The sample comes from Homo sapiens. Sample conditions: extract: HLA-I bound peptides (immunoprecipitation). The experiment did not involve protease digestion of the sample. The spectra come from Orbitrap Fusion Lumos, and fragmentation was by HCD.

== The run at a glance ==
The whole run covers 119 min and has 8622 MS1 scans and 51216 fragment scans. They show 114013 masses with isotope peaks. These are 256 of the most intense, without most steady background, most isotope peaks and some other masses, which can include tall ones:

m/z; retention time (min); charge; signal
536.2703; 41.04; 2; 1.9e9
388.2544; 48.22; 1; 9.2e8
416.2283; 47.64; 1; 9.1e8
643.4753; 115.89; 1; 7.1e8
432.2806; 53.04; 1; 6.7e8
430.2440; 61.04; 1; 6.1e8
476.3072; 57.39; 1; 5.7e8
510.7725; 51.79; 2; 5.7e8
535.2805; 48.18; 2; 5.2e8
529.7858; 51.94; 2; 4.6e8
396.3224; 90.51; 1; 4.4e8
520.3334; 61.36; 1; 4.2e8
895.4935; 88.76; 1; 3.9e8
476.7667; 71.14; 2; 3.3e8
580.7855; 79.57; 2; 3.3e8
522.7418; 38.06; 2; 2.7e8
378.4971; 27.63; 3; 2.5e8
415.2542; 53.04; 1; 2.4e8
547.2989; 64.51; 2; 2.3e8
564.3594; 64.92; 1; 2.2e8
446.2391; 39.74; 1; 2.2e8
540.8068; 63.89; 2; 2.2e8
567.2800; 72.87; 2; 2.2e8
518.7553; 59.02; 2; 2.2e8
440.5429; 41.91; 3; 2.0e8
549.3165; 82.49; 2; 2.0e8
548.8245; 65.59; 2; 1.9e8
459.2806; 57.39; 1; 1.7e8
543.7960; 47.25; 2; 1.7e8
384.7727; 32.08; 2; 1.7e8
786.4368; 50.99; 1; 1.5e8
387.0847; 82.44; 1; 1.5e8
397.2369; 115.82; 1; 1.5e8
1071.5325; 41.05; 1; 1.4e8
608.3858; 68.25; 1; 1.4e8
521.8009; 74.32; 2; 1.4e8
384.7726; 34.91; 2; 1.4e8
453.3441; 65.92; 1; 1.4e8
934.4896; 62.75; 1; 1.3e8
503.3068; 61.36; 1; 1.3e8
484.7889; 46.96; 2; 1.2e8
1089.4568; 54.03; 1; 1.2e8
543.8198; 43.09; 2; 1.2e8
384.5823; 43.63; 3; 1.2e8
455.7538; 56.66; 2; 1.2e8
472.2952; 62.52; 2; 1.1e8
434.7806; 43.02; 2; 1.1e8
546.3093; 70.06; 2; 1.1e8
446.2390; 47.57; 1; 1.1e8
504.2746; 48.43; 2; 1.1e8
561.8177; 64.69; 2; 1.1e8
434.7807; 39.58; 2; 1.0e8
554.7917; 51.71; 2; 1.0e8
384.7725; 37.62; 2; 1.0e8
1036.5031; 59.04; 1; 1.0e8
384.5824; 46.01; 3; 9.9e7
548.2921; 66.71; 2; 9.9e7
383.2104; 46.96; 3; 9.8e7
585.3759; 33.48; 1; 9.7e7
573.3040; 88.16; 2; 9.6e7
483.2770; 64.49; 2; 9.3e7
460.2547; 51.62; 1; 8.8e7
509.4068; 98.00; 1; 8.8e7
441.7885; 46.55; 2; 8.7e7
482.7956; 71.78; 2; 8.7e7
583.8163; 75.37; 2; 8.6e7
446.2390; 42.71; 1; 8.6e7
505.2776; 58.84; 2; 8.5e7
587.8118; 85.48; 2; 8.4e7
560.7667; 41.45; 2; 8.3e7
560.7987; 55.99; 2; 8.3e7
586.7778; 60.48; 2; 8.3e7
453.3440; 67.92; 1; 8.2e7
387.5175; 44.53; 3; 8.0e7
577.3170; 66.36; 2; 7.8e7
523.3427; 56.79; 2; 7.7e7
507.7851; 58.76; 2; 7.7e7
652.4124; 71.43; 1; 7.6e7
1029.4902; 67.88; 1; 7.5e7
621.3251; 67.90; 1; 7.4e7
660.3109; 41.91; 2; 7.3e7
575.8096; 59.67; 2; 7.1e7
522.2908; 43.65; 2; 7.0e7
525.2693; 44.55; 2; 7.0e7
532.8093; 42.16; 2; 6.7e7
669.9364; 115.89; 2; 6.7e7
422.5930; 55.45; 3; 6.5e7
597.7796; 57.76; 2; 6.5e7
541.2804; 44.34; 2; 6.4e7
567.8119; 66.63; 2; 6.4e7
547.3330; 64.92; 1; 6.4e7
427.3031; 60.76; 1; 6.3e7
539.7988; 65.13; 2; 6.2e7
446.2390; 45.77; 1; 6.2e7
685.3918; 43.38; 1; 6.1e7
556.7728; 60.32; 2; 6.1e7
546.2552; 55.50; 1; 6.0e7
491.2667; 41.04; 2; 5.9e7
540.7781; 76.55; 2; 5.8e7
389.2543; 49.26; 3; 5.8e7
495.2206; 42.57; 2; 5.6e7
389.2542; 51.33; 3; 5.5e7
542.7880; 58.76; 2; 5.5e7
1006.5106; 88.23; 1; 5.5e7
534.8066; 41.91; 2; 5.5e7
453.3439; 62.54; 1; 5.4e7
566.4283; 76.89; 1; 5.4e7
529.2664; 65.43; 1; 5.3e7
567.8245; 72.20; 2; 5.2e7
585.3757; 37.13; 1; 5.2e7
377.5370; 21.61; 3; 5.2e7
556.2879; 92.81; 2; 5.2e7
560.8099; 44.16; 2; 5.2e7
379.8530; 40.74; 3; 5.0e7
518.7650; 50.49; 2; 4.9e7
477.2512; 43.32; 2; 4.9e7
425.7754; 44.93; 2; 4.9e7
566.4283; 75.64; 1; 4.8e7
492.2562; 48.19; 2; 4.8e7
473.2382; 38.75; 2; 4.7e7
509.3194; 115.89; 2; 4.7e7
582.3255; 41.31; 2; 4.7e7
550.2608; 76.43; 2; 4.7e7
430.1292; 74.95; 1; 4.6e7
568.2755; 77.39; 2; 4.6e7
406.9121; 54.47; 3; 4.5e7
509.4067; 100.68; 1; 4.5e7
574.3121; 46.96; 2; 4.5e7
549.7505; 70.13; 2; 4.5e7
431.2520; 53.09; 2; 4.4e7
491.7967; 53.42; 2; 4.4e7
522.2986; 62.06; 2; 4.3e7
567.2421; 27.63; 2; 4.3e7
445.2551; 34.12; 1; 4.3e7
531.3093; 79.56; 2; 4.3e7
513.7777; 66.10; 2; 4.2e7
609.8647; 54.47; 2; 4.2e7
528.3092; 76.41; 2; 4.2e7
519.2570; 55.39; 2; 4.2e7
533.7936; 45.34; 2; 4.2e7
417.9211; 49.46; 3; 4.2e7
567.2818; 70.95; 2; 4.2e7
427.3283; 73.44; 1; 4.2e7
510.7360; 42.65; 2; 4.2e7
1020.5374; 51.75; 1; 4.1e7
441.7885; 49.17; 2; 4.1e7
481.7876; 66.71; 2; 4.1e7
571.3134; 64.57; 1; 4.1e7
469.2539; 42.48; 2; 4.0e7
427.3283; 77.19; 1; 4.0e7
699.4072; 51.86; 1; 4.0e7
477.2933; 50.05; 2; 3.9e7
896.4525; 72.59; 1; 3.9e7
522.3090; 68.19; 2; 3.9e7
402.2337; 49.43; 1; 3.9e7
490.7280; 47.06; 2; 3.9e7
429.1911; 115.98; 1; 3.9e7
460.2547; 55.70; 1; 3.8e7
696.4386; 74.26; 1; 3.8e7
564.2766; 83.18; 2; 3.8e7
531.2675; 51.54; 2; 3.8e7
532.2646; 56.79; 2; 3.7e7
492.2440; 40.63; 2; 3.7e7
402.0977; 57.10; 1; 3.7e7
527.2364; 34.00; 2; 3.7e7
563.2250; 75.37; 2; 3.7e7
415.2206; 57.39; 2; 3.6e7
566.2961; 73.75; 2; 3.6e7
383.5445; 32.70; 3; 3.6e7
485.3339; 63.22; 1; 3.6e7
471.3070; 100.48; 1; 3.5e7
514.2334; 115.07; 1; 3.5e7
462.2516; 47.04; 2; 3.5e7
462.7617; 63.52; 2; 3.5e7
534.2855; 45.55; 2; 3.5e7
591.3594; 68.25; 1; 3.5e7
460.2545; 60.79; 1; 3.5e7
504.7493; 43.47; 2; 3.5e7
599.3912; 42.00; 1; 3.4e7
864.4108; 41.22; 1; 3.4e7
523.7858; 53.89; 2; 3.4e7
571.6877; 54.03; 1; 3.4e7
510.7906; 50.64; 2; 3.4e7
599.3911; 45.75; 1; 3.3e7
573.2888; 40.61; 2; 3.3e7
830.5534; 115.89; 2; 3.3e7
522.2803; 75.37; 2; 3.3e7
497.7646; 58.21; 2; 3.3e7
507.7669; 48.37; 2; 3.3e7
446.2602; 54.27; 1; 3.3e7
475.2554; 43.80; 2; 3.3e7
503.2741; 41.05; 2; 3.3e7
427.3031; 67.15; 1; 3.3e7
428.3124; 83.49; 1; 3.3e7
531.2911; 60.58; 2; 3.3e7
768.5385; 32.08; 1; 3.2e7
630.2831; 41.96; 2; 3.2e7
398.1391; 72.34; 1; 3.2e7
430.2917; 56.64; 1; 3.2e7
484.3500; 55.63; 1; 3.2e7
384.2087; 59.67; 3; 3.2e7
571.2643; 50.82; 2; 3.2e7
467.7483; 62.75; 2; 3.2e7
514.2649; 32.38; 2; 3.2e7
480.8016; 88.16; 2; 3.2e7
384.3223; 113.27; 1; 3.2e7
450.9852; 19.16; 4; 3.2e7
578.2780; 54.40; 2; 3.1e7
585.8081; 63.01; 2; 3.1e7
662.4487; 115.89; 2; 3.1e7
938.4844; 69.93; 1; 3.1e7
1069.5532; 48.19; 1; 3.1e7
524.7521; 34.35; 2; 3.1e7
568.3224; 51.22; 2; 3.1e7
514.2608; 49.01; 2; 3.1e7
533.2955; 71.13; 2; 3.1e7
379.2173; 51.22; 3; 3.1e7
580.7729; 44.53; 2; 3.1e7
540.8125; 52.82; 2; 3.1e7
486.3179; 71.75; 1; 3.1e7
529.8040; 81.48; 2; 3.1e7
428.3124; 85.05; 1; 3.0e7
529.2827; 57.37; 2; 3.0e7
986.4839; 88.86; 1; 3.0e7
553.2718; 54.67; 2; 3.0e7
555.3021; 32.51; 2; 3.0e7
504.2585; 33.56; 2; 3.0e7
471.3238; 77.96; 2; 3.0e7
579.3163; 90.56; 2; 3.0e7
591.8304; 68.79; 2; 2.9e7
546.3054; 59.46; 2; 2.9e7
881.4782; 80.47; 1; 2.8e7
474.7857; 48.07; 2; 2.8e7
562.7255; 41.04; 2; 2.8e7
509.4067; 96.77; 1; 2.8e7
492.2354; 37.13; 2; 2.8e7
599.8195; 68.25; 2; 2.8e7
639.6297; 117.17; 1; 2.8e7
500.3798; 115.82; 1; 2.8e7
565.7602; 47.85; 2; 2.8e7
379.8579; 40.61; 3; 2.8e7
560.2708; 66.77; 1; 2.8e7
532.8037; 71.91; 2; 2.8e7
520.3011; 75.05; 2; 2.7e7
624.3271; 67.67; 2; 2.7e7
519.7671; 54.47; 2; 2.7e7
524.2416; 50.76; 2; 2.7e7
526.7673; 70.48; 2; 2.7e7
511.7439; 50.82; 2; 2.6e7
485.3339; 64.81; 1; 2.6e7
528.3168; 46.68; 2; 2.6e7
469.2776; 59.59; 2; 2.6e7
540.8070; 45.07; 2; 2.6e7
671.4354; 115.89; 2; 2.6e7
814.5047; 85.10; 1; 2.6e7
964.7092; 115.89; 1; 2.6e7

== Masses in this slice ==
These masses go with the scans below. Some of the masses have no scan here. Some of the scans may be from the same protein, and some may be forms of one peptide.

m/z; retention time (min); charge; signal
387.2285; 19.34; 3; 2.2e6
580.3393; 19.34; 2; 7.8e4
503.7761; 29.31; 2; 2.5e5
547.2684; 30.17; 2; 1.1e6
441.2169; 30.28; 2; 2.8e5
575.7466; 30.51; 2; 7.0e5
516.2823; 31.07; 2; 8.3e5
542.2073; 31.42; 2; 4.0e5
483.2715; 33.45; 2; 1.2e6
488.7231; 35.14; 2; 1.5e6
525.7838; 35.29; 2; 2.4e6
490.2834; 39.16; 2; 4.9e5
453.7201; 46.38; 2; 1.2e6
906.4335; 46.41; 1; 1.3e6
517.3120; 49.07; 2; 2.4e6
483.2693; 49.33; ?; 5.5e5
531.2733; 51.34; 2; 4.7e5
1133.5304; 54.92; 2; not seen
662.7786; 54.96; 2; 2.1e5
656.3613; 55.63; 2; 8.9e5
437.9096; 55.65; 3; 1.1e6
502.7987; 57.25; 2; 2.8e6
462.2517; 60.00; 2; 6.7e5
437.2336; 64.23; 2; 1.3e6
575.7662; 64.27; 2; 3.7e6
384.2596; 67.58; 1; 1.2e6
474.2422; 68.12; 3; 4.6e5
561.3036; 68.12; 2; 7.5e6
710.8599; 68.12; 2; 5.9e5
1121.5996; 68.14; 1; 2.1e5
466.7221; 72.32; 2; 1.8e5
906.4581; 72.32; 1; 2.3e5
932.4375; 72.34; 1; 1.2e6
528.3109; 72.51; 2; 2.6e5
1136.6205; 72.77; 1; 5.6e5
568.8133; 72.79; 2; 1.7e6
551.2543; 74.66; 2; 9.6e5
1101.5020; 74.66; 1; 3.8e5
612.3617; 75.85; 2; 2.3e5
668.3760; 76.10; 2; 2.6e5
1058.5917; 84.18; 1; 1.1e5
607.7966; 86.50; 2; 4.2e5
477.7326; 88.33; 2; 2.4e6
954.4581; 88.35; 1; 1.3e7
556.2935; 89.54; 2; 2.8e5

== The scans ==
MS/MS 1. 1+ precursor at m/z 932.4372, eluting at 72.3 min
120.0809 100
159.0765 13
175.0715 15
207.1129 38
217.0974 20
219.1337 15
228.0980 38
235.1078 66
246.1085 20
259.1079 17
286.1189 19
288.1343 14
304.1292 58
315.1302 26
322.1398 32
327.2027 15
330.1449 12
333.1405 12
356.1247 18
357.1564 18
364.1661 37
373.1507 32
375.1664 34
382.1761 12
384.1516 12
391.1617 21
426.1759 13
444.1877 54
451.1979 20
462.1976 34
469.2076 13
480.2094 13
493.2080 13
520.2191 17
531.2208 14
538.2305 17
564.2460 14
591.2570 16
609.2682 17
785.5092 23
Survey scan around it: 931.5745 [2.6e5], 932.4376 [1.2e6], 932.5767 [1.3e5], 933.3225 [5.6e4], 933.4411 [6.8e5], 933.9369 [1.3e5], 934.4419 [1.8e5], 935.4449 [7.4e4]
Candidate peptides:
- FSFSSASSL: 0.99
Matched peaks:
y2	219.1337
b2	235.1078
b3	382.1761
b4	469.2076
b4-H2O	451.1979
b5-H2O	538.2305
b6-H2O	609.2682
a2	207.1129
internal-SSA-H2O	228.0980
internal-SSA	246.1085
internal-SFS-H2O	304.1292
internal-SFS	322.1398
internal-SSAS	333.1405
Imm-F	120.0809

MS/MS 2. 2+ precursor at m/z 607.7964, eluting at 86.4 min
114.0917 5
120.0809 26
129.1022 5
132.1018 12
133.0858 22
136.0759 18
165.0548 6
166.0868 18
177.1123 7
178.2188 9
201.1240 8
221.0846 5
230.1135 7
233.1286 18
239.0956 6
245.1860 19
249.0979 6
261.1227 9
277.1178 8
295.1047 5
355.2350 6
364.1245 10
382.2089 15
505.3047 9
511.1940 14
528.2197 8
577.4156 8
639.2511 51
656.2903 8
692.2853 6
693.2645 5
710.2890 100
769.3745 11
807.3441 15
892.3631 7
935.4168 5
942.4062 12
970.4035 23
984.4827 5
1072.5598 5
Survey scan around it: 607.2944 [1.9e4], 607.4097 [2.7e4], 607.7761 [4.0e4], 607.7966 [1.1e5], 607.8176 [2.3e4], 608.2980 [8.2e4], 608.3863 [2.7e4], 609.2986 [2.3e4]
Candidate peptides:
- [Gln->pyro-Glu]-QHDFQAPYLL: 0.99
Matched peaks:
y1	132.1018
y2	245.1860
y4	505.3047
b2	249.0979
b3	364.1245
b4	511.1940
b5	639.2511
b6	710.2890
b7	807.3441
b8	970.4035
y1-H2O	114.0917
b6-H2O	692.2853
b6-NH3	693.2645
a8	942.4062
internal-PY-CO	233.1286
internal-PY	261.1227
internal-HDFQ	528.2197
Imm-F	120.0809
Imm-Y	136.0759

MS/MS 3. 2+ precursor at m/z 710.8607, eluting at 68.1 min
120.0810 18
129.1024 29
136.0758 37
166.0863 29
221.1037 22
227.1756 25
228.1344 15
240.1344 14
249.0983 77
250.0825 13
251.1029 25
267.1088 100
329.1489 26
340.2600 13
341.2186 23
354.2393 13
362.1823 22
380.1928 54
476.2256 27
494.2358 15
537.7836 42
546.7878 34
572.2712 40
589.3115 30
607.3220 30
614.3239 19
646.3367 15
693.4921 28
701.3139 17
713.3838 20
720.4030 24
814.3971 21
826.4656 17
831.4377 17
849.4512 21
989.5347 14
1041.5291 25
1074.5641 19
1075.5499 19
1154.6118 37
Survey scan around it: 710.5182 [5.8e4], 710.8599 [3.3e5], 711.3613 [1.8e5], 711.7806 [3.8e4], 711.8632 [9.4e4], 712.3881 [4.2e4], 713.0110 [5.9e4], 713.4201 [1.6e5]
Candidate peptides:
- EHLNLLEKDYF: 0.99
Matched peaks:
y1	166.0863
y2	329.1489
y4	572.2712
y5	701.3139
y6	814.3971
y8	1041.5291
y9	1154.6118
y10++	646.3367
b2	267.1088
b3	380.1928
b4	494.2358
b5	607.3220
b6	720.4030
b7	849.4512
b9++	546.7878
b2-H2O	249.0983
b3-H2O	362.1823
b4-H2O	476.2256
b5-H2O	589.3115
b7-H2O	831.4377
b9-H2O	1074.5641
b9-NH3	1075.5499
b9-H2O++	537.7836
internal-LL	227.1756
internal-LN	228.1344
internal-LNL	341.2186
Imm-F	120.0810
Imm-Y	136.0758

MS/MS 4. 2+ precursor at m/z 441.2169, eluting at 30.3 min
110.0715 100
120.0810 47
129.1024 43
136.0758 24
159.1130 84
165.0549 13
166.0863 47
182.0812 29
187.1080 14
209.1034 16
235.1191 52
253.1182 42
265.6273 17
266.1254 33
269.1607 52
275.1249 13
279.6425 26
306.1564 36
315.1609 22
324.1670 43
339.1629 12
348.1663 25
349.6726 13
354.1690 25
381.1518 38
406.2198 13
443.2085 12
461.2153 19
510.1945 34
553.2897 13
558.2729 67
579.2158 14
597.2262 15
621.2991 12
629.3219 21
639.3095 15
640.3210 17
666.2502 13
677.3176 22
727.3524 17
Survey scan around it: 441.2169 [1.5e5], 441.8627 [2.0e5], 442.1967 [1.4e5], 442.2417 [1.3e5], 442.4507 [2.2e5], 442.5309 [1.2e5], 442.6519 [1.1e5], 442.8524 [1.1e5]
Candidate peptides:
- SVHPHASF: 0.99
Matched peaks:
y1	166.0863
y2	253.1182
y4	461.2153
y6++	348.1663
b2	187.1080
b3	324.1670
b5	558.2729
b5++	279.6425
b6	629.3219
b6++	315.1609
y4-H2O	443.2085
y6-H2O	677.3176
y6-H2O++	339.1629
b3-H2O	306.1564
b7-H2O++	349.6726
a2	159.1130
internal-HA	209.1034
internal-HP	235.1191
Imm-H	110.0715
Imm-F	120.0810
Probable second peptide in the scan: HQDESSSFHHL, 3+, precursor 441.86. Ions: b2 266.1254, y2 269.1607, b3 381.1518, y3 406.2198, b4 510.1945, y4 553.2897, b5 597.2262, y5 640.3210, y6 727.3524

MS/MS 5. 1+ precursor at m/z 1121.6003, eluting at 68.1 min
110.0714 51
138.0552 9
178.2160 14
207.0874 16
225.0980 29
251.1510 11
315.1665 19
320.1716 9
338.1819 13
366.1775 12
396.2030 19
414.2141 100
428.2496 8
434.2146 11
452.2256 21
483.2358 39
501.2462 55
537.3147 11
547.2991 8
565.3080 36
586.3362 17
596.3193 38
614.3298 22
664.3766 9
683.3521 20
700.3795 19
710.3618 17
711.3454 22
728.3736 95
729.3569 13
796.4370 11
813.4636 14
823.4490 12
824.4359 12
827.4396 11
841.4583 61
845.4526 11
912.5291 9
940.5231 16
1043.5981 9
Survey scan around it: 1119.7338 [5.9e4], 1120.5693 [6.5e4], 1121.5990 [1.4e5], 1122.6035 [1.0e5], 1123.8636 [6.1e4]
Candidate peptides:
- YLHSLNIVY: 0.99
Matched peaks:
y7	845.4526
b3	414.2141
b4	501.2462
b5	614.3298
b6	728.3736
b7	841.4583
b8	940.5231
y7-H2O	827.4396
b4-H2O	483.2358
b5-H2O	596.3193
b6-H2O	710.3618
b6-NH3	711.3454
b7-H2O	823.4490
b7-NH3	824.4359
a5	586.3362
a6	700.3795
a7	813.4636
a8	912.5291
internal-HS-H2O	207.0874
internal-HS	225.0980
internal-LH	251.1510
internal-SLN	315.1665
internal-LHS-H2O	320.1716
internal-LHS	338.1819
internal-SLNI	428.2496
internal-HSLN	452.2256
Imm-H	110.0714

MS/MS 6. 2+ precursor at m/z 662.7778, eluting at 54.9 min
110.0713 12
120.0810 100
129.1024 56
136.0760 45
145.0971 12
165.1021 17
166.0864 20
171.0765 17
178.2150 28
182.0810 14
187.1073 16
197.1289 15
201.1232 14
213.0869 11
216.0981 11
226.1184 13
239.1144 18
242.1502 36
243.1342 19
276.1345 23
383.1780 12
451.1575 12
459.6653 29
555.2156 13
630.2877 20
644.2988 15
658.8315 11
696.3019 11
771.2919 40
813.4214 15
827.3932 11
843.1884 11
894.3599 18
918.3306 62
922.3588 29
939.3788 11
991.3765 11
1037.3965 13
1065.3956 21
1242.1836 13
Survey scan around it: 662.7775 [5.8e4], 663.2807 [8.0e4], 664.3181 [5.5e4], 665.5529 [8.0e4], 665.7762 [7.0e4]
Candidate peptides:
- THDSNTDM[Oxidation]FQI: 0.99
Matched peaks:
b2	239.1144
b5	555.2156
b7	771.2919
b8	918.3306
b8++	459.6653
b9	1065.3956
y2-H2O	242.1502
y2-NH3	243.1342
b8-NH3++	451.1575
a9	1037.3965
Imm-H	110.0713
Imm-F	120.0810

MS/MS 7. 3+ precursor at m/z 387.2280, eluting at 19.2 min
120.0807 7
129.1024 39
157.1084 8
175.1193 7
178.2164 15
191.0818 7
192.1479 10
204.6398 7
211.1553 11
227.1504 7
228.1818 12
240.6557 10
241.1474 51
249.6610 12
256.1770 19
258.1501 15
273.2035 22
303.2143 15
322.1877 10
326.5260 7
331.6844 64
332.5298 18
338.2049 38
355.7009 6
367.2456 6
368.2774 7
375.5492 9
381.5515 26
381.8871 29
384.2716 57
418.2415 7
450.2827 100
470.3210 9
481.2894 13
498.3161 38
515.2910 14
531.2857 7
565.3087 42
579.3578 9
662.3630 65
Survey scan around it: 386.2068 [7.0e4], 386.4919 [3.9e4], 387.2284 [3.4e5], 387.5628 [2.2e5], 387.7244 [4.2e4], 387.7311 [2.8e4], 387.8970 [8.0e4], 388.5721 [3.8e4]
Candidate peptides:
- RVKNPDKRF: 0.99
Matched peaks:
y2	322.1877
y3	450.2827
y4	565.3087
y5	662.3630
y5++	331.6844
b2	256.1770
b3	384.2716
b4	498.3161
b4++	249.6610
b6++	355.7009
b2-NH3++	120.0807
b3-NH3	367.2456
b4-NH3	481.2894
b4-H2O++	240.6557
b4-NH3++	241.1474
a2	228.1818
a4	470.3210
p-NH3+++	381.5515
p-NH3+++ iso1	381.8871

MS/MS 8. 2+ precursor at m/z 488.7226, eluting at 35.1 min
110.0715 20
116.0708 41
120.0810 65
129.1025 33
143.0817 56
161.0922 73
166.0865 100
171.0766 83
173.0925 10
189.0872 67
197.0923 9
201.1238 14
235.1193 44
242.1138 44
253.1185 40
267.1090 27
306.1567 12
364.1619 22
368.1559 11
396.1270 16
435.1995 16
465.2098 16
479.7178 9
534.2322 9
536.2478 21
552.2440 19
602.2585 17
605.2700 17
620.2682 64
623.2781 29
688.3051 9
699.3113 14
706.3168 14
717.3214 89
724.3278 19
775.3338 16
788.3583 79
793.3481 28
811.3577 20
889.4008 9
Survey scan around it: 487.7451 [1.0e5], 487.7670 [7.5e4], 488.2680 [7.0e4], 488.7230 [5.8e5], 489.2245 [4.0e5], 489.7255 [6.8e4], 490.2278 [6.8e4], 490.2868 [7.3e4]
Candidate peptides:
- STAPHETSF: 0.99
Matched peaks:
y1	166.0865
y2	253.1185
y5	620.2682
y6	717.3214
y7	788.3583
y8	889.4008
b2	189.0872
b6	623.2781
b7	724.3278
b8	811.3577
y5-H2O	602.2585
y6-H2O	699.3113
b2-H2O	171.0766
b3-H2O	242.1138
b6-H2O	605.2700
b7-H2O	706.3168
b8-H2O	793.3481
a2	161.0922
p-H2O++	479.7178
internal-TA	173.0925
internal-PH	235.1193
internal-HE	267.1090
internal-APH	306.1567
internal-PHE	364.1619
internal-HET	368.1559
internal-APHE	435.1995
internal-PHET	465.2098
internal-PHETS	552.2440
Imm-H	110.0715
Imm-F	120.0810

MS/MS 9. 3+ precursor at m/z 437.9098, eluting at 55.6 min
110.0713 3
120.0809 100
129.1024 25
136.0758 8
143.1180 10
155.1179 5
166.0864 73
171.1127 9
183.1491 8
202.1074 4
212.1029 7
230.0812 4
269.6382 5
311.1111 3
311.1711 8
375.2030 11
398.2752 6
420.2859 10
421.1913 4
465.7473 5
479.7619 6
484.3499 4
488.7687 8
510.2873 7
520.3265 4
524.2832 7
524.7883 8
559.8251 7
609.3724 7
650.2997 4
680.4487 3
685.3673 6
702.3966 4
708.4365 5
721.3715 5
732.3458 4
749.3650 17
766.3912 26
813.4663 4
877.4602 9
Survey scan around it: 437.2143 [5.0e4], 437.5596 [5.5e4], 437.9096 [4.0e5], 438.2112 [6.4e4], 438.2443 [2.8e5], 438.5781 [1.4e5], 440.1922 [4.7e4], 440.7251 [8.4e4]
Candidate peptides:
- KYM[Oxidation]PNVKVAVF: 0.99
Matched peaks:
y1	166.0864
b5	650.2997
b6	749.3650
b7	877.4602
b8++	488.7687
b9++	524.2832
b3-CH4SO	375.2030
b3-H2O	421.1913
b6-CH4SO	685.3673
b6-NH3	732.3458
b7-CH4SO	813.4663
b8-H2O++	479.7619
a6	721.3715
internal-VA-CO	143.1180
internal-VA	171.1127
internal-PN	212.1029
internal-PNV	311.1711
internal-VKVA	398.2752
internal-PNVKVA	609.3724
Imm-F	120.0809
Imm-Y	136.0758
b9++ iso1	524.7883

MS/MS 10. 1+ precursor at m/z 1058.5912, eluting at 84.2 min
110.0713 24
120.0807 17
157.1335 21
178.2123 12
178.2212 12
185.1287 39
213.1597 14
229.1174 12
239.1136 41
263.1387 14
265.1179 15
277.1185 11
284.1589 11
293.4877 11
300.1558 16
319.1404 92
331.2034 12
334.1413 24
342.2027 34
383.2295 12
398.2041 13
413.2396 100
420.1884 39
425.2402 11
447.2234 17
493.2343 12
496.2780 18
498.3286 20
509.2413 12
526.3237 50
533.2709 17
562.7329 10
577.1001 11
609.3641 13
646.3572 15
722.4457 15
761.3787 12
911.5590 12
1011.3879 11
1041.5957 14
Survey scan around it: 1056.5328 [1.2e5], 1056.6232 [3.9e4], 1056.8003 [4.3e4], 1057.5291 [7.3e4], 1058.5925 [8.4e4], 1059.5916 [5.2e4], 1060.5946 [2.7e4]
Candidate peptides:
- AIIDILTHY: 0.99
Matched peaks:
y2	319.1404
y3	420.1884
y4	533.2709
y5	646.3572
y6	761.3787
b2	185.1287
b4	413.2396
b5	526.3237
b7-H2O	722.4457
a2	157.1335
a5	498.3286
internal-ID	229.1174
internal-TH	239.1136
internal-IID	342.2027
Imm-H	110.0713

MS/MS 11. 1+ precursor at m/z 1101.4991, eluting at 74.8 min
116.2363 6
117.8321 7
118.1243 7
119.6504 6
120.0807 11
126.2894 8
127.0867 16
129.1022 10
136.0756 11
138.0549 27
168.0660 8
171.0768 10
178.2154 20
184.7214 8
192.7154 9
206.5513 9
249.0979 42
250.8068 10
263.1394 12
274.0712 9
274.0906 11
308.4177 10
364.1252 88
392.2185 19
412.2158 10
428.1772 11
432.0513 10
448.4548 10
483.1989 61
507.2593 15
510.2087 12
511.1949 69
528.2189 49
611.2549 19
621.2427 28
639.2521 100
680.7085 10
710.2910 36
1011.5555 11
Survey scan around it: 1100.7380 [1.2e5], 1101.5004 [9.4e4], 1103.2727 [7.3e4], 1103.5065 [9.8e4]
Against scan 2, this peptide measures about 113.09 Da lighter. Recurring here: that scan's b2, b3, b4, b5 and b6. Moved by the same mass: that scan's y4 to 392.2185 (y3 here).
Candidate peptides:
- [Gln->pyro-Glu]-QHDFQAPYL: 0.99
Matched peaks:
y3	392.2185
b2	249.0979
b3	364.1252
b4	511.1949
b5	639.2521
b6	710.2910
b5-H2O	621.2427
a4	483.1989
a5	611.2549
internal-HDFQ	528.2189
Imm-F	120.0807
Imm-Y	136.0756

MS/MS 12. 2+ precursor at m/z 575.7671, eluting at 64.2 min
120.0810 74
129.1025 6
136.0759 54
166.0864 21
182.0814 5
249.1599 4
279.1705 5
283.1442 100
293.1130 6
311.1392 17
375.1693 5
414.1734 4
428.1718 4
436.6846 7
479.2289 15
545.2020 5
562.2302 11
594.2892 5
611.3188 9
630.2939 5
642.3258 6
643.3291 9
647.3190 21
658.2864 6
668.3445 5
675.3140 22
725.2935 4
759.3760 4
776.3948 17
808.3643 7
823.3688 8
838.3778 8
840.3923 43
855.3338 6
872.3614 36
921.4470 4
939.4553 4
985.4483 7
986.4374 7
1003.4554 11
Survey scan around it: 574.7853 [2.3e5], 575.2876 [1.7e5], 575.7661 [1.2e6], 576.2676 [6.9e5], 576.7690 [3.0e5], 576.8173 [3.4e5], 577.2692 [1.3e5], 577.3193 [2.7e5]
Candidate peptides:
- FYGDKM[Oxidation]NLF: 0.99
Matched peaks:
y1	166.0864
y2	279.1705
y5	668.3445
y7	840.3923
y8	1003.4554
b2	311.1392
b7	872.3614
b7++	436.6846
b8	985.4483
y7-CH4SO	776.3948
y7-NH3	823.3688
y8-CH4SO	939.4553
y8-NH3	986.4374
b7-CH4SO	808.3643
b7-NH3	855.3338
b7-NH3++	428.1718
b8-CH4SO	921.4470
a2	283.1442
internal-M[Oxidation]NL	375.1693
Imm-F	120.0810
Imm-Y	136.0759

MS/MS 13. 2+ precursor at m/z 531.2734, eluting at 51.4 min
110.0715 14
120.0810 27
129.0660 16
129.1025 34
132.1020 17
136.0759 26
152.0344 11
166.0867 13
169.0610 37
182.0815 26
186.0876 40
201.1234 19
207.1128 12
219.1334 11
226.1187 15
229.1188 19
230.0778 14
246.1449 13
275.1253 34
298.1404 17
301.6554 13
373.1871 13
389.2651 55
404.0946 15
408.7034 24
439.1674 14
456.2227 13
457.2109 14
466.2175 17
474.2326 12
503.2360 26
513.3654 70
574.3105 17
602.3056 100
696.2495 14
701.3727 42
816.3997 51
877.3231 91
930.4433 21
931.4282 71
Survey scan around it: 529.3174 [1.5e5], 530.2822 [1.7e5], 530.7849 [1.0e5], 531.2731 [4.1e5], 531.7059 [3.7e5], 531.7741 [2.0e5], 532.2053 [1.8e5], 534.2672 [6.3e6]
Candidate peptides:
- HHLDVVDNL: 0.99
Matched peaks:
y1	132.1020
y2	246.1449
b2	275.1253
b4	503.2360
b5	602.3056
b5++	301.6554
b6	701.3727
b7	816.3997
b7++	408.7034
b8	930.4433
y2-NH3	229.1188
b8-NH3++	457.2109
a5	574.3105
Imm-H	110.0715

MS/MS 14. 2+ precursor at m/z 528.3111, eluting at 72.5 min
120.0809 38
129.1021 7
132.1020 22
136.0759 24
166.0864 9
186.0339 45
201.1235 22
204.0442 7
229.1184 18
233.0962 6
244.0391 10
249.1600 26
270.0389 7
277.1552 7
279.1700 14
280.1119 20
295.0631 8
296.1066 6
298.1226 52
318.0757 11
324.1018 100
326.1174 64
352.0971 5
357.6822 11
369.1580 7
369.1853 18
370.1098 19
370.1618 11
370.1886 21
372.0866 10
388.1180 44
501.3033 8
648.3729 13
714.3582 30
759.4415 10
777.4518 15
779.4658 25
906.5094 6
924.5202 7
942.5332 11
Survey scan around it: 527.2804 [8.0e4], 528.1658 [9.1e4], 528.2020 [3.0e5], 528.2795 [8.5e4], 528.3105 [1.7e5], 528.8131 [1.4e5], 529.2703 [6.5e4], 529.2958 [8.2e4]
Candidate peptides:
- IYTKVTAFL: 0.98
Matched peaks:
y1	132.1020
y2	279.1700
y7	779.4658
y8	942.5332
b2	277.1552
b7	777.4518
b8	924.5202
b7-H2O	759.4415
b8-H2O	906.5094
a2	249.1600
Imm-F	120.0809
Imm-Y	136.0759

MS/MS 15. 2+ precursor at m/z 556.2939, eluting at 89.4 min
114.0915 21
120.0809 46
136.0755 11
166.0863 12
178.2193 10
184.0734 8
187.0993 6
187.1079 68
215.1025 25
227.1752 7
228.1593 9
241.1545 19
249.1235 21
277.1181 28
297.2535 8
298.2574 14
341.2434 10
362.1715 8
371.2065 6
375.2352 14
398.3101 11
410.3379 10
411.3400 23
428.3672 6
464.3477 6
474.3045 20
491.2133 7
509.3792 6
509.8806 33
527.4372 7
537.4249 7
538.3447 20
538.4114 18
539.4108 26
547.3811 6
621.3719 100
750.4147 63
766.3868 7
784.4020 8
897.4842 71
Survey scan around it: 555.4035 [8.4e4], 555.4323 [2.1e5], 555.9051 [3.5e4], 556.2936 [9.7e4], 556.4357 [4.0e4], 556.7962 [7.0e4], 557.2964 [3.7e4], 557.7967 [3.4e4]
Candidate peptides:
- DVFEFVSRI: 0.99
Matched peaks:
y3	375.2352
y4	474.3045
y5	621.3719
y6	750.4147
y7	897.4842
b2	215.1025
b3	362.1715
b4	491.2133
y1-H2O	114.0915
a2	187.1079
internal-FE-CO	249.1235
internal-FE	277.1181
Imm-F	120.0809

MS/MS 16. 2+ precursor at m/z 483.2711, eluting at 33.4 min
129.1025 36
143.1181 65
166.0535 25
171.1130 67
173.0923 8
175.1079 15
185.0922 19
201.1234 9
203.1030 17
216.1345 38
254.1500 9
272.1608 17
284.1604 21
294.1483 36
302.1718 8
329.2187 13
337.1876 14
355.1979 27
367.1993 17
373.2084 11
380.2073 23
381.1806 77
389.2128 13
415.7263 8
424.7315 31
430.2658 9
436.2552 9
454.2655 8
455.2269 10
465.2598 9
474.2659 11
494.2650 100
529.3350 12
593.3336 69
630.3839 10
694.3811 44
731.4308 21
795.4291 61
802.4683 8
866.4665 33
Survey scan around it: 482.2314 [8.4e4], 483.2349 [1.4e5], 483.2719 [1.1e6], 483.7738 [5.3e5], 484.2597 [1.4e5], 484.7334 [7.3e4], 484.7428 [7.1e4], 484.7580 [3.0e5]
Candidate peptides:
- VATTVISKM[Oxidation]: 0.99
Matched peaks:
y1	166.0535
y2	294.1483
y3	381.1806
y4	494.2650
y5	593.3336
y6	694.3811
y7	795.4291
y8	866.4665
b2	171.1130
b3	272.1608
b4	373.2084
y4-CH4SO	430.2658
y5-CH4SO	529.3350
y6-CH4SO	630.3839
y7-CH4SO	731.4308
y7-H2O++	389.2128
y8-CH4SO	802.4683
y8-H2O++	424.7315
b3-H2O	254.1500
b4-H2O	355.1979
b5-H2O	454.2655
a2	143.1181
p-H2O++	474.2659
internal-AT	173.0923
internal-TT-CO	175.1079
internal-TT-H2O	185.0922
internal-TV	201.1234
internal-TT	203.1030
internal-SK	216.1345
internal-TTV-H2O	284.1604
internal-TTV	302.1718
internal-ISK	329.2187

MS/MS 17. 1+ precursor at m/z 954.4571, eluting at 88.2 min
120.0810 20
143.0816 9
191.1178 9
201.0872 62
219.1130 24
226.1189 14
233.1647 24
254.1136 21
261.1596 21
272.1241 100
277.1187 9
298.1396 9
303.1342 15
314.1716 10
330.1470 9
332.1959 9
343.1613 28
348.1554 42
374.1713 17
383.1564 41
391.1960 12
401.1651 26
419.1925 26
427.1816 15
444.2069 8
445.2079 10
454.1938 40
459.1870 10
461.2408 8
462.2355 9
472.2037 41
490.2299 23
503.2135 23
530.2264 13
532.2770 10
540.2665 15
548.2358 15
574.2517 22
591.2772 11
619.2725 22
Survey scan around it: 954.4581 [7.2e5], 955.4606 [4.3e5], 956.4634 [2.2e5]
Candidate peptides:
- EAAEAFLGF: 0.99
Matched peaks:
b2	201.0872
b3	272.1241
b4	401.1651
b5	472.2037
b6	619.2725
b4-H2O	383.1564
b5-H2O	454.1938
a5	444.2069
a6	591.2772
internal-AA	143.0816
internal-AF-CO	191.1178
internal-AF	219.1130
internal-FL-CO	233.1647
internal-FL	261.1596
internal-EAF-H2O	330.1470
internal-AFL	332.1959
internal-AAEA	343.1613
internal-EAF	348.1554
internal-AEAF	419.1925
internal-EAFL	461.2408
Imm-F	120.0810

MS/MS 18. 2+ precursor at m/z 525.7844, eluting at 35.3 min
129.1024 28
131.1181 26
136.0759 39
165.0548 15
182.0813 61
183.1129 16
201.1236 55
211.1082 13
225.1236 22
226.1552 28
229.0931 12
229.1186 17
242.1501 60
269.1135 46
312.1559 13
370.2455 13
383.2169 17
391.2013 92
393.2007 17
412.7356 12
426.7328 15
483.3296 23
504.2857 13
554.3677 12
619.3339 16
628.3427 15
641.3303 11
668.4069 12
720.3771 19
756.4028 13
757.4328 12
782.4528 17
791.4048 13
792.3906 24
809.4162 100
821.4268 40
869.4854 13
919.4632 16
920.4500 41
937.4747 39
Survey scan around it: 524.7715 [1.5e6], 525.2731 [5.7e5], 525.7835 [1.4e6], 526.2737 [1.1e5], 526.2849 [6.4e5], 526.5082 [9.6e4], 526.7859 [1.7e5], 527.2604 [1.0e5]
Candidate peptides:
- IQKIANNSY: 0.99
Matched peaks:
y1	182.0813
y2	269.1135
y7	809.4162
y8	937.4747
b2	242.1501
b3	370.2455
b4	483.3296
b5	554.3677
b6	668.4069
b7	782.4528
b8	869.4854
y7-H2O	791.4048
y7-NH3	792.3906
y8-H2O	919.4632
y8-NH3	920.4500
b2-NH3	225.1236
b7-NH3++	383.2169
b8-NH3++	426.7328
internal-NN	229.0931
Imm-Y	136.0759

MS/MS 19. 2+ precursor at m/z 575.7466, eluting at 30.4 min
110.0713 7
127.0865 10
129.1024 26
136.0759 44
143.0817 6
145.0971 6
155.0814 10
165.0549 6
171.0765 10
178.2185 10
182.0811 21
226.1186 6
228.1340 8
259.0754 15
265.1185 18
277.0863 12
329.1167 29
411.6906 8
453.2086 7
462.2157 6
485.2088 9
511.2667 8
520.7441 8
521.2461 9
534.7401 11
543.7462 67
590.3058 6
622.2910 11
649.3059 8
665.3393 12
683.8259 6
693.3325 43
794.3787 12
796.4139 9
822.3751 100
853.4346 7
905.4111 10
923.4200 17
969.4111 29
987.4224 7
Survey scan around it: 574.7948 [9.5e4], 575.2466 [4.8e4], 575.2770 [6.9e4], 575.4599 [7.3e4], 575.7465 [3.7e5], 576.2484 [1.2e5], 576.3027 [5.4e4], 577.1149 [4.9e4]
Candidate peptides:
- YSRNTAEM[Oxidation]Y: 0.99
Matched peaks:
y1	182.0811
y2	329.1167
y8	987.4224
b4	521.2461
b5	622.2910
b6	693.3325
b7	822.3751
b7++	411.6906
b8	969.4111
b8++	485.2088
y2-CH4SO	265.1185
y8-CH4SO	923.4200
b8-CH4SO	905.4111
a6	665.3393
a7	794.3787
p-CH4SO++	543.7462
internal-EM[Oxidation]-H2O	259.0754
internal-EM[Oxidation]	277.0863
Imm-Y	136.0759

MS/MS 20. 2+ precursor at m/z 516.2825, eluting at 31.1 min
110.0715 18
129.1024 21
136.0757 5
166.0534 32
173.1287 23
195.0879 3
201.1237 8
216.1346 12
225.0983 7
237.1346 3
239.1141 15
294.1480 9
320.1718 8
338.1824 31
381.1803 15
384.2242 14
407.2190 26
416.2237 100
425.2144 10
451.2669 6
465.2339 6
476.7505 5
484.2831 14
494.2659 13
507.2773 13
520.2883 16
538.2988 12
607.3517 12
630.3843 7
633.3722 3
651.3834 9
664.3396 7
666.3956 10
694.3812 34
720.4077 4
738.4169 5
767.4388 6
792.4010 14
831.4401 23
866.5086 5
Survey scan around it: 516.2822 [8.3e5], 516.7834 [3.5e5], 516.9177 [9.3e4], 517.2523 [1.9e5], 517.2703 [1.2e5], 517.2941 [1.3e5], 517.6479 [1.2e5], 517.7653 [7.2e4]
Candidate peptides:
- TVHSIISKM[Oxidation]: 0.99
Matched peaks:
y1	166.0534
y2	294.1480
y3	381.1803
y4	494.2659
y5	607.3517
y6	694.3812
y7	831.4401
y7++	416.2237
b2	201.1237
b3	338.1824
b4	425.2144
b5	538.2988
b6	651.3834
b7	738.4169
b8	866.5086
y6-CH4SO	630.3843
y7-CH4SO	767.4388
y7-CH4SO++	384.2242
y7-H2O++	407.2190
b3-H2O	320.1718
b5-H2O	520.2883
b6-H2O	633.3722
b7-H2O	720.4077
a2	173.1287
p-CH4SO++	484.2831
p-H2O++	507.2773
internal-SK	216.1346
internal-HS	225.0983
internal-VH	237.1346
internal-HSII	451.2669
Imm-H	110.0715

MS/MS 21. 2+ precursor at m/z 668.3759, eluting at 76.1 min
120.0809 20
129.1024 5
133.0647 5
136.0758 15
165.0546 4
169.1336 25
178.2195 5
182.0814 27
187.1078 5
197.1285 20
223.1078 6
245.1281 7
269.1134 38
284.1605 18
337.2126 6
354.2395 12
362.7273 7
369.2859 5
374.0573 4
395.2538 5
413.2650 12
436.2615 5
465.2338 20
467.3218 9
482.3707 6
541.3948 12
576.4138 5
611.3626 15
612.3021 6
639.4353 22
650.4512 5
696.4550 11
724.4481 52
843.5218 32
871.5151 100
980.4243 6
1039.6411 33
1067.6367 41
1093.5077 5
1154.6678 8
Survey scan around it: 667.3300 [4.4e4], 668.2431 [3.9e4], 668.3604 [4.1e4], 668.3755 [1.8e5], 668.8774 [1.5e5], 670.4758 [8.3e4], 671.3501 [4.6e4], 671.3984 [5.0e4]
Candidate peptides:
- RLNQVIFPVSY: 0.99
Matched peaks:
y1	182.0814
y2	269.1134
y4	465.2338
y5	612.3021
b5	611.3626
b6	724.4481
b6++	362.7273
b7	871.5151
b7++	436.2615
b9	1067.6367
b10	1154.6678
a6	696.4550
a7	843.5218
a9	1039.6411
internal-PV-CO	169.1336
internal-VS	187.1078
internal-PV	197.1285
internal-FP	245.1281
internal-PVS	284.1605
Imm-F	120.0809
Imm-Y	136.0758

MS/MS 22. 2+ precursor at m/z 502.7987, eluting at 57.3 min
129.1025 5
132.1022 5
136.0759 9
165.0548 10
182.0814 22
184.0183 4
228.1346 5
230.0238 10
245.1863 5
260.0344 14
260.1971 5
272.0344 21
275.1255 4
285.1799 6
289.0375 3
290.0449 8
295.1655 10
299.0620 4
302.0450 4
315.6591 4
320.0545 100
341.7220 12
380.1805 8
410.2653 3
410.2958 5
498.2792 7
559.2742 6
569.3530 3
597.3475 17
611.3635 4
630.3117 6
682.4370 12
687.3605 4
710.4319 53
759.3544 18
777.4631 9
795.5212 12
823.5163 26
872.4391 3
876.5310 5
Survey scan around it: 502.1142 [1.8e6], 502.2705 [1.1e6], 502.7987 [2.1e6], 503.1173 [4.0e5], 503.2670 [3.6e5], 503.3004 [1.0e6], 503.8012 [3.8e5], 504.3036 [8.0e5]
Candidate peptides:
- GAVNRVIIY: 0.99
Matched peaks:
y1	182.0814
y2	295.1655
y6	777.4631
y7	876.5310
b3	228.1346
b5	498.2792
b6	597.3475
b7	710.4319
b8	823.5163
a6	569.3530
a7	682.4370
a8	795.5212
Imm-Y	136.0759

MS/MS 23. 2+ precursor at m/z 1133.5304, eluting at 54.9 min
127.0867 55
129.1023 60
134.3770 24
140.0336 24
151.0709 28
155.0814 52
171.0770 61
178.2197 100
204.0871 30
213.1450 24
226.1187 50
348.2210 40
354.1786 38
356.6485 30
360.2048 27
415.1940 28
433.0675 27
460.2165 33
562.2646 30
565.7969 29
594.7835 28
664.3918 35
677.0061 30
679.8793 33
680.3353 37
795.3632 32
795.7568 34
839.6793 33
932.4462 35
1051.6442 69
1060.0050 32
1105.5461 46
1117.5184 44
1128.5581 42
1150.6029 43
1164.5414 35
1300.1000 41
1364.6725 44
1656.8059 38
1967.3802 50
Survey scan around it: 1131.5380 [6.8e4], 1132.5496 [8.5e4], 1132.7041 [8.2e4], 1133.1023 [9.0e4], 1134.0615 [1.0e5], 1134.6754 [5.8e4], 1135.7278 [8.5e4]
Candidate peptides: none found

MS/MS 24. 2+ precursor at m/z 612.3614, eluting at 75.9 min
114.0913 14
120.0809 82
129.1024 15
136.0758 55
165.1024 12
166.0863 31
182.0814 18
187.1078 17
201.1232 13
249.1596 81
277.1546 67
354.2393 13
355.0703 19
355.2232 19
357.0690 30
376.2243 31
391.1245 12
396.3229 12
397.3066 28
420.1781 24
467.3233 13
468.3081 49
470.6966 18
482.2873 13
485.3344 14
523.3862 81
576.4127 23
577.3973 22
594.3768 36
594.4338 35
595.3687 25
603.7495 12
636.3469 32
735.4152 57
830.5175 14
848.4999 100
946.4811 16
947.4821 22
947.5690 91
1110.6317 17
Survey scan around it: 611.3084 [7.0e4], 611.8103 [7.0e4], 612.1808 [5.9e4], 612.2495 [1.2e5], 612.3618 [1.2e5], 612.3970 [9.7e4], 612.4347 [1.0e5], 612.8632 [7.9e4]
Candidate peptides:
- IYVIVTRNVF: 0.99
Matched peaks:
y1	166.0863
y5	636.3469
y6	735.4152
y7	848.4999
y8	947.5690
y9	1110.6317
b2	277.1546
b3	376.2243
a2	249.1596
internal-VT	201.1232
Imm-F	120.0809
Imm-Y	136.0758

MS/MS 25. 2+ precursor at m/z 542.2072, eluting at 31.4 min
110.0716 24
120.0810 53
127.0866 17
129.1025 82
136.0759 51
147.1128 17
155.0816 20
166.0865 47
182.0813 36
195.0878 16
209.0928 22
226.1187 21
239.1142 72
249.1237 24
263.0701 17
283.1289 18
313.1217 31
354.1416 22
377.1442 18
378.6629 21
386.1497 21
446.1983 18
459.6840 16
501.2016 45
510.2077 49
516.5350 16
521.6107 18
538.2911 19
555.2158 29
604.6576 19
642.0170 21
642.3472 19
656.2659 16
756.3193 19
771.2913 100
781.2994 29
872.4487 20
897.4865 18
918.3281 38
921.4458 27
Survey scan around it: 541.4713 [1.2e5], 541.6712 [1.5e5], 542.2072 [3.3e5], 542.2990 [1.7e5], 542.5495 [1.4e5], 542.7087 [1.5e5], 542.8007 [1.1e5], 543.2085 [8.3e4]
Against scan 6, this peptide measures about 241.14 Da lighter. The peaks in common include scan 6's b2, b5, b7 and b8.
Candidate peptides:
- THDSNTDM[Oxidation]F: 0.99
Matched peaks:
y1	166.0865
y2	313.1217
b2	239.1142
b3	354.1416
b5	555.2158
b6	656.2659
b7	771.2913
b7++	386.1497
b8	918.3281
y2-CH4SO	249.1237
y7-CH4SO	781.2994
b7-H2O++	377.1442
p-CH4SO++	510.2077
Imm-H	110.0716
Imm-F	120.0810

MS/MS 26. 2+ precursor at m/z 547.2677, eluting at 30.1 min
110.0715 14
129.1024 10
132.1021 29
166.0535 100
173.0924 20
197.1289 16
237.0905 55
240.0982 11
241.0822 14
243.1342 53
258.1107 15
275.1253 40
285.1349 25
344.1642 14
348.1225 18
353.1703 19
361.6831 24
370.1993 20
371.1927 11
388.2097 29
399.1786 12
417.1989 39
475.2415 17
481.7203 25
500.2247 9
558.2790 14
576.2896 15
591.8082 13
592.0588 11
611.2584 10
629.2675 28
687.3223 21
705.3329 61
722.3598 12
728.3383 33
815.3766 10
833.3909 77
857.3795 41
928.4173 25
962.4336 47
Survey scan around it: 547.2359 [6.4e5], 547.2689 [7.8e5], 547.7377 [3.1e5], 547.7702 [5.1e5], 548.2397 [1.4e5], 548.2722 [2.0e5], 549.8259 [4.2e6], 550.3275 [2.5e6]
Candidate peptides:
- HHISTEQEI: 0.99
Matched peaks:
y1	132.1021
b2	275.1253
b3	388.2097
b4	475.2415
b5	576.2896
b6	705.3329
b6++	353.1703
b7	833.3909
b7++	417.1989
b8	962.4336
b8++	481.7203
y2-H2O	243.1342
y3-H2O	371.1927
b3-H2O	370.1993
b5-H2O	558.2790
b6-H2O	687.3223
b6-H2O++	344.1642
b7-H2O	815.3766
internal-EQ-H2O	240.0982
internal-EQ	258.1107
Imm-H	110.0715
Probable second peptide in the scan: FHNTEVEAM[Oxidation], 2+, precursor 547.24. Ions: y1 166.0535, y2 237.0905, b2 285.1349, b3 399.1786, b4 500.2247, b5 629.2675, b6 728.3383, b7 857.3795, b8 928.4173

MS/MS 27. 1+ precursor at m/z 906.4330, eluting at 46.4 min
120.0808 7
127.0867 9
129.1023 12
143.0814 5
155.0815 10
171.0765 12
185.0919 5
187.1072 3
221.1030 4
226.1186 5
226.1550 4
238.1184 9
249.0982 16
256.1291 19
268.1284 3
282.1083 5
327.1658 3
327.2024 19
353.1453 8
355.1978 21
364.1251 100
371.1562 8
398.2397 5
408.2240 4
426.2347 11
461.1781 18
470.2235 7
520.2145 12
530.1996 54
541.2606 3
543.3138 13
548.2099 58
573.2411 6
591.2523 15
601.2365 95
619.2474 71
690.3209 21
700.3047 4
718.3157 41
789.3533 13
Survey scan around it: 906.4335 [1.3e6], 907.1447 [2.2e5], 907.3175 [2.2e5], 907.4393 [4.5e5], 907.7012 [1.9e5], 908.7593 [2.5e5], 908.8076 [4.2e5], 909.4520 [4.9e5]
Candidate peptides:
- [Gln->pyro-Glu]-QHDPSAVAV: 0.99
Matched peaks:
y6	543.3138
b2	249.0982
b3	364.1251
b4	461.1781
b5	548.2099
b6	619.2474
b7	718.3157
b8	789.3533
b5-H2O	530.1996
b6-H2O	601.2365
b7-H2O	700.3047
a2	221.1030
a5	520.2145
a6	591.2523
a7	690.3209
internal-PS	185.0919
internal-PSA-H2O	238.1184
internal-PSA	256.1291
internal-PSAV	355.1978
internal-DPSA	371.1562
internal-PSAVA	426.2347

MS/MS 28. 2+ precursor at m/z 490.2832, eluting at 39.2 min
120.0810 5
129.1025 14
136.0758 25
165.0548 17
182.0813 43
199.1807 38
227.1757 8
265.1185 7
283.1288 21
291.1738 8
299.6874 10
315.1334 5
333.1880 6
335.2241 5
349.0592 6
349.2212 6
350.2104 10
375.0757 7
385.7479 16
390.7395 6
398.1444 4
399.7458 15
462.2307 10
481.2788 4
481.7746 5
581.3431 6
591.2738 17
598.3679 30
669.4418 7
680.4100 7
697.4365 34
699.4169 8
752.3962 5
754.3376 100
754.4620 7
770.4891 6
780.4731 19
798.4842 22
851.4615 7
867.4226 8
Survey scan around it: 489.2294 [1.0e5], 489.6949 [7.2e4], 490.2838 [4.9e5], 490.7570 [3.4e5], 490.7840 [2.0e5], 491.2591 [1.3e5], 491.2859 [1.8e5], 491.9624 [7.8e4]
Candidate peptides:
- KVRVDVTY: 0.99
Matched peaks:
y1	182.0813
y2	283.1288
y6	752.3962
y7	851.4615
b5	598.3679
b5++	299.6874
b6	697.4365
b6++	349.2212
b7	798.4842
b7++	399.7458
y2-H2O	265.1185
b5-NH3	581.3431
b5-NH3++	291.1738
b6-NH3	680.4100
b7-H2O	780.4731
b7-H2O++	390.7395
a6	669.4418
a7	770.4891
p-H2O++	481.2788
p-NH3++	481.7746
Imm-Y	136.0758

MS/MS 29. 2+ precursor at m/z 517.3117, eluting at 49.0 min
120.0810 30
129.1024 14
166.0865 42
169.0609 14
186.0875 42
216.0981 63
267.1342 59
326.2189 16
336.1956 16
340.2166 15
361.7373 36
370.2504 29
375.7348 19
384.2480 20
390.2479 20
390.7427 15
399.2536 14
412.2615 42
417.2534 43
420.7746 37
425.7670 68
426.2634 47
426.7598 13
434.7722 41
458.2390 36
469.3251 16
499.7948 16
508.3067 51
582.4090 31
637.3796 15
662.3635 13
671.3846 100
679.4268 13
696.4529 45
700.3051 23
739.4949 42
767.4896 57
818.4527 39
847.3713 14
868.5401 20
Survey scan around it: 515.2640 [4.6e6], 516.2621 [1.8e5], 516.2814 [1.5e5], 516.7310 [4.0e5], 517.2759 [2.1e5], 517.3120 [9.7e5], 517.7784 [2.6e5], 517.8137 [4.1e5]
Candidate peptides:
- RLKALNATF: 0.99
Matched peaks:
y1	166.0865
y2	267.1342
b4	469.3251
b5	582.4090
b6	696.4529
b7	767.4896
b7++	384.2480
b8	868.5401
b8++	434.7722
b6-NH3	679.4268
b6-NH3++	340.2166
b7-NH3++	375.7348
b8-H2O++	425.7670
b8-NH3++	426.2634
a7	739.4949
p-H2O++	508.3067
internal-NA	186.0875
Imm-F	120.0810

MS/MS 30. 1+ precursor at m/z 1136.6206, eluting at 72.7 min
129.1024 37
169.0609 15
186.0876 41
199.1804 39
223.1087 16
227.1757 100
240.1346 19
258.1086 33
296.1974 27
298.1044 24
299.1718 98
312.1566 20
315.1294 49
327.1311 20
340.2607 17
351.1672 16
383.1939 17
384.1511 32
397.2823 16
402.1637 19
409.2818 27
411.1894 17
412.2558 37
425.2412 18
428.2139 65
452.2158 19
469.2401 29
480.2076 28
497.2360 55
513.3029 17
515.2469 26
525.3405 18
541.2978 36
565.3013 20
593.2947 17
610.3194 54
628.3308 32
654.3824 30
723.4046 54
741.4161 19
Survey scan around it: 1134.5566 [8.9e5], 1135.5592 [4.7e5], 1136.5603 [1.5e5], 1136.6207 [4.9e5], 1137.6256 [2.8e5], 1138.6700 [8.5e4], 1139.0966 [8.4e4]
Candidate peptides:
- IIIGQESITY: 0.99
Matched peaks:
b2	227.1757
b3	340.2607
b4	397.2823
b5	525.3405
b6	654.3824
b7	741.4161
b7-H2O	723.4046
a2	199.1804
internal-IGQ	299.1718
internal-GQE	315.1294
internal-GQES	402.1637
internal-IIGQ	412.2558
internal-IGQE	428.2139

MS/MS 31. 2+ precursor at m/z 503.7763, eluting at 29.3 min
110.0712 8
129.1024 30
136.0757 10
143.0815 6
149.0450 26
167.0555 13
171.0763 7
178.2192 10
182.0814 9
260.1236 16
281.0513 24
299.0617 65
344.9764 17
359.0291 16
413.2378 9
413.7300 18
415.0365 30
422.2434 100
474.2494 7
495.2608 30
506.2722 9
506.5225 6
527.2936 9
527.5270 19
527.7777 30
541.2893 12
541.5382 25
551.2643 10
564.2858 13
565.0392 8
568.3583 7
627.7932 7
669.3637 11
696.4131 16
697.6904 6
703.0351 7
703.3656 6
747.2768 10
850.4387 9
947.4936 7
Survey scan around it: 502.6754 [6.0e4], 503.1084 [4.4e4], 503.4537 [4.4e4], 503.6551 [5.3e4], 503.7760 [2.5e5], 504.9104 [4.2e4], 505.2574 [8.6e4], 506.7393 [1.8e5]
Candidate peptides:
- RQLEAARY: 0.90
Matched peaks:
y1	182.0814
y7	850.4387
b4	527.2936
b6	669.3637
b7++	413.2378
p-NH3++	495.2608
Imm-Y	136.0757

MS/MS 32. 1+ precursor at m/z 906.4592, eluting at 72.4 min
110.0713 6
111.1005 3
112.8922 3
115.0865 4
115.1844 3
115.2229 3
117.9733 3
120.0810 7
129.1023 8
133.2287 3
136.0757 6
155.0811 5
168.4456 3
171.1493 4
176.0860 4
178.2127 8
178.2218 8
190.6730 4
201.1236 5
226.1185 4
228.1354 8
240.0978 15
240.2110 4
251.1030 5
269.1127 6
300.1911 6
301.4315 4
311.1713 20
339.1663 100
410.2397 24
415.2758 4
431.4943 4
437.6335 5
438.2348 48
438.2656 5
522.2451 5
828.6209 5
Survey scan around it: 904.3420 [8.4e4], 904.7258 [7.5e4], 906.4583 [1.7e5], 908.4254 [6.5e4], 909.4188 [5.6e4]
Candidate peptides:
- [Gln->pyro-Glu]-QQVVLSSY: 0.98
Matched peaks:
y2	269.1127
b2	240.0978
b3	339.1663
b4	438.2348
y2-H2O	251.1030
a3	311.1713
a4	410.2397
internal-LS	201.1236
internal-QV	228.1354
internal-VLS	300.1911
Imm-Y	136.0757

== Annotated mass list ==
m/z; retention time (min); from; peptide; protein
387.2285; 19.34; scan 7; RVKNPDKRF; SNX4
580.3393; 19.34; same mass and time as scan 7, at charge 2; RVKNPDKRF; SNX4
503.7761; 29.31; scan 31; RQLEAARY; WDR77
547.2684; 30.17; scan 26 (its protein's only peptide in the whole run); HHISTEQEI; C5orf22 (rests on one peptide)
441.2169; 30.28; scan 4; SVHPHASF; HLX
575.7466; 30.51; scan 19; YSRNTAEM[Oxidation]Y; SGK1
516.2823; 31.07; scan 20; TVHSIISKM[Oxidation]; EIF3CL (or a close relative)
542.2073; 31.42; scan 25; THDSNTDM[Oxidation]F; PELI1
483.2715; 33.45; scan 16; VATTVISKM[Oxidation]; SERPING1
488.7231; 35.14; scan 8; STAPHETSF; DDB1
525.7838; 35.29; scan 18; IQKIANNSY; SGK1
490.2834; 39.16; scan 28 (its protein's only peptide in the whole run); KVRVDVTY; RPS4Y1 (rests on one peptide)
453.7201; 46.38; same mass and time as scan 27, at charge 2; [Gln->pyro-Glu]-QHDPSAVAV; NUP160
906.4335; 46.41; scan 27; [Gln->pyro-Glu]-QHDPSAVAV; NUP160
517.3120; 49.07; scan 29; RLKALNATF; SNX4
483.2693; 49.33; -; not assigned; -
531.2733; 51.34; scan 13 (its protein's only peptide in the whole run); HHLDVVDNL; ABRAXAS1 (rests on one peptide)
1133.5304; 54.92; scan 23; not assigned; -
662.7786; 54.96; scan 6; THDSNTDM[Oxidation]FQI; PELI1
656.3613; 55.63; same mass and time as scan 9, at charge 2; KYM[Oxidation]PNVKVAVF; DDX39B
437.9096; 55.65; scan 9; KYM[Oxidation]PNVKVAVF; DDX39B
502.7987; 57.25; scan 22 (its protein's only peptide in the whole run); GAVNRVIIY; PUF60 (rests on one peptide)
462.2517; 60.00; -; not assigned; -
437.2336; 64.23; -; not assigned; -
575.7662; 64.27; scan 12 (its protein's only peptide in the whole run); FYGDKM[Oxidation]NLF; NEK6 (rests on one peptide)
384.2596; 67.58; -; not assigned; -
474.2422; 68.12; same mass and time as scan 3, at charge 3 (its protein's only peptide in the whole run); EHLNLLEKDYF; EPB41L2 (or a close relative) (rests on one peptide)
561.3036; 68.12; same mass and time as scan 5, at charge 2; YLHSLNIVY; SGK1
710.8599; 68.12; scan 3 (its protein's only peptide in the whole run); EHLNLLEKDYF; EPB41L2 (or a close relative) (rests on one peptide)
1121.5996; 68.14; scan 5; YLHSLNIVY; SGK1
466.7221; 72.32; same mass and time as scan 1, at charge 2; FSFSSASSL; HLX
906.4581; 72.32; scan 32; [Gln->pyro-Glu]-QQVVLSSY; WDR77
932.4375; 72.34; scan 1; FSFSSASSL; HLX
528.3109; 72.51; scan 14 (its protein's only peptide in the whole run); IYTKVTAFL; F10 (rests on one peptide)
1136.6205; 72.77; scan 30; IIIGQESITY; DDB1
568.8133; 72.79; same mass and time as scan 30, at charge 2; IIIGQESITY; DDB1
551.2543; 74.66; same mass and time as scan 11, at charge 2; [Gln->pyro-Glu]-QHDFQAPYL; MICOS10
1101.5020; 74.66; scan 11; [Gln->pyro-Glu]-QHDFQAPYL; MICOS10
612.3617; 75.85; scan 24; IYVIVTRNVF; PIP4K2A
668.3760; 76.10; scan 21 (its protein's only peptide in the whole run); RLNQVIFPVSY; NAA50 (rests on one peptide)
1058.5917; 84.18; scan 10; AIIDILTHY; PIP4K2A
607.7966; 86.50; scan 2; [Gln->pyro-Glu]-QHDFQAPYLL; MICOS10
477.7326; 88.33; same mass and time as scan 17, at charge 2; EAAEAFLGF; SGK1
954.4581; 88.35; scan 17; EAAEAFLGF; SGK1
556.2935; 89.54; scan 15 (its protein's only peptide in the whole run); DVFEFVSRI; PTPRE (rests on one peptide)

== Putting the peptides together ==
- Scans 1 and 4: 2 peptides of H2.0-like homeobox protein (HLX, Q14774). These scans cover residues 78-85 and 434-442 of its 488 residues.
- Scans 2 and 11: 2 peptides of MICOS complex subunit MIC10 (MICOS10, Q5TGZ0). These scans cover residues 59-68 of its 78 residues.
- Scans 5, 17, 18 and 19: 4 peptides of Serine/threonine-protein kinase Sgk1 (SGK1, O00141). These scans cover residues 39-47, 212-220, 298-306 and 413-421 of its 431 residues.
- Scans 6 and 25: 2 peptides of E3 ubiquitin-protein ligase pellino homolog 1 (PELI1, Q96FA3). These scans cover residues 92-102 of its 418 residues.
- Scans 7 and 29: 2 peptides of Sorting nexin-4 (SNX4, O95219). These scans cover residues 203-220 of its 450 residues.
- Scans 8 and 30: 2 peptides of DNA damage-binding protein 1 (DDB1, Q16531). These scans cover residues 230-239 and 774-782 of its 1140 residues.
- Scans 10 and 24: 2 peptides of Phosphatidylinositol 5-phosphate 4-kinase type-2 alpha (PIP4K2A, P48426). These scans cover residues 191-200 and 356-364 of its 406 residues.
- Scans 31 and 32: 2 peptides of Methylosome protein WDR77 (WDR77, Q9BQA1). These scans cover residues 29-36 and 156-163 of its 342 residues.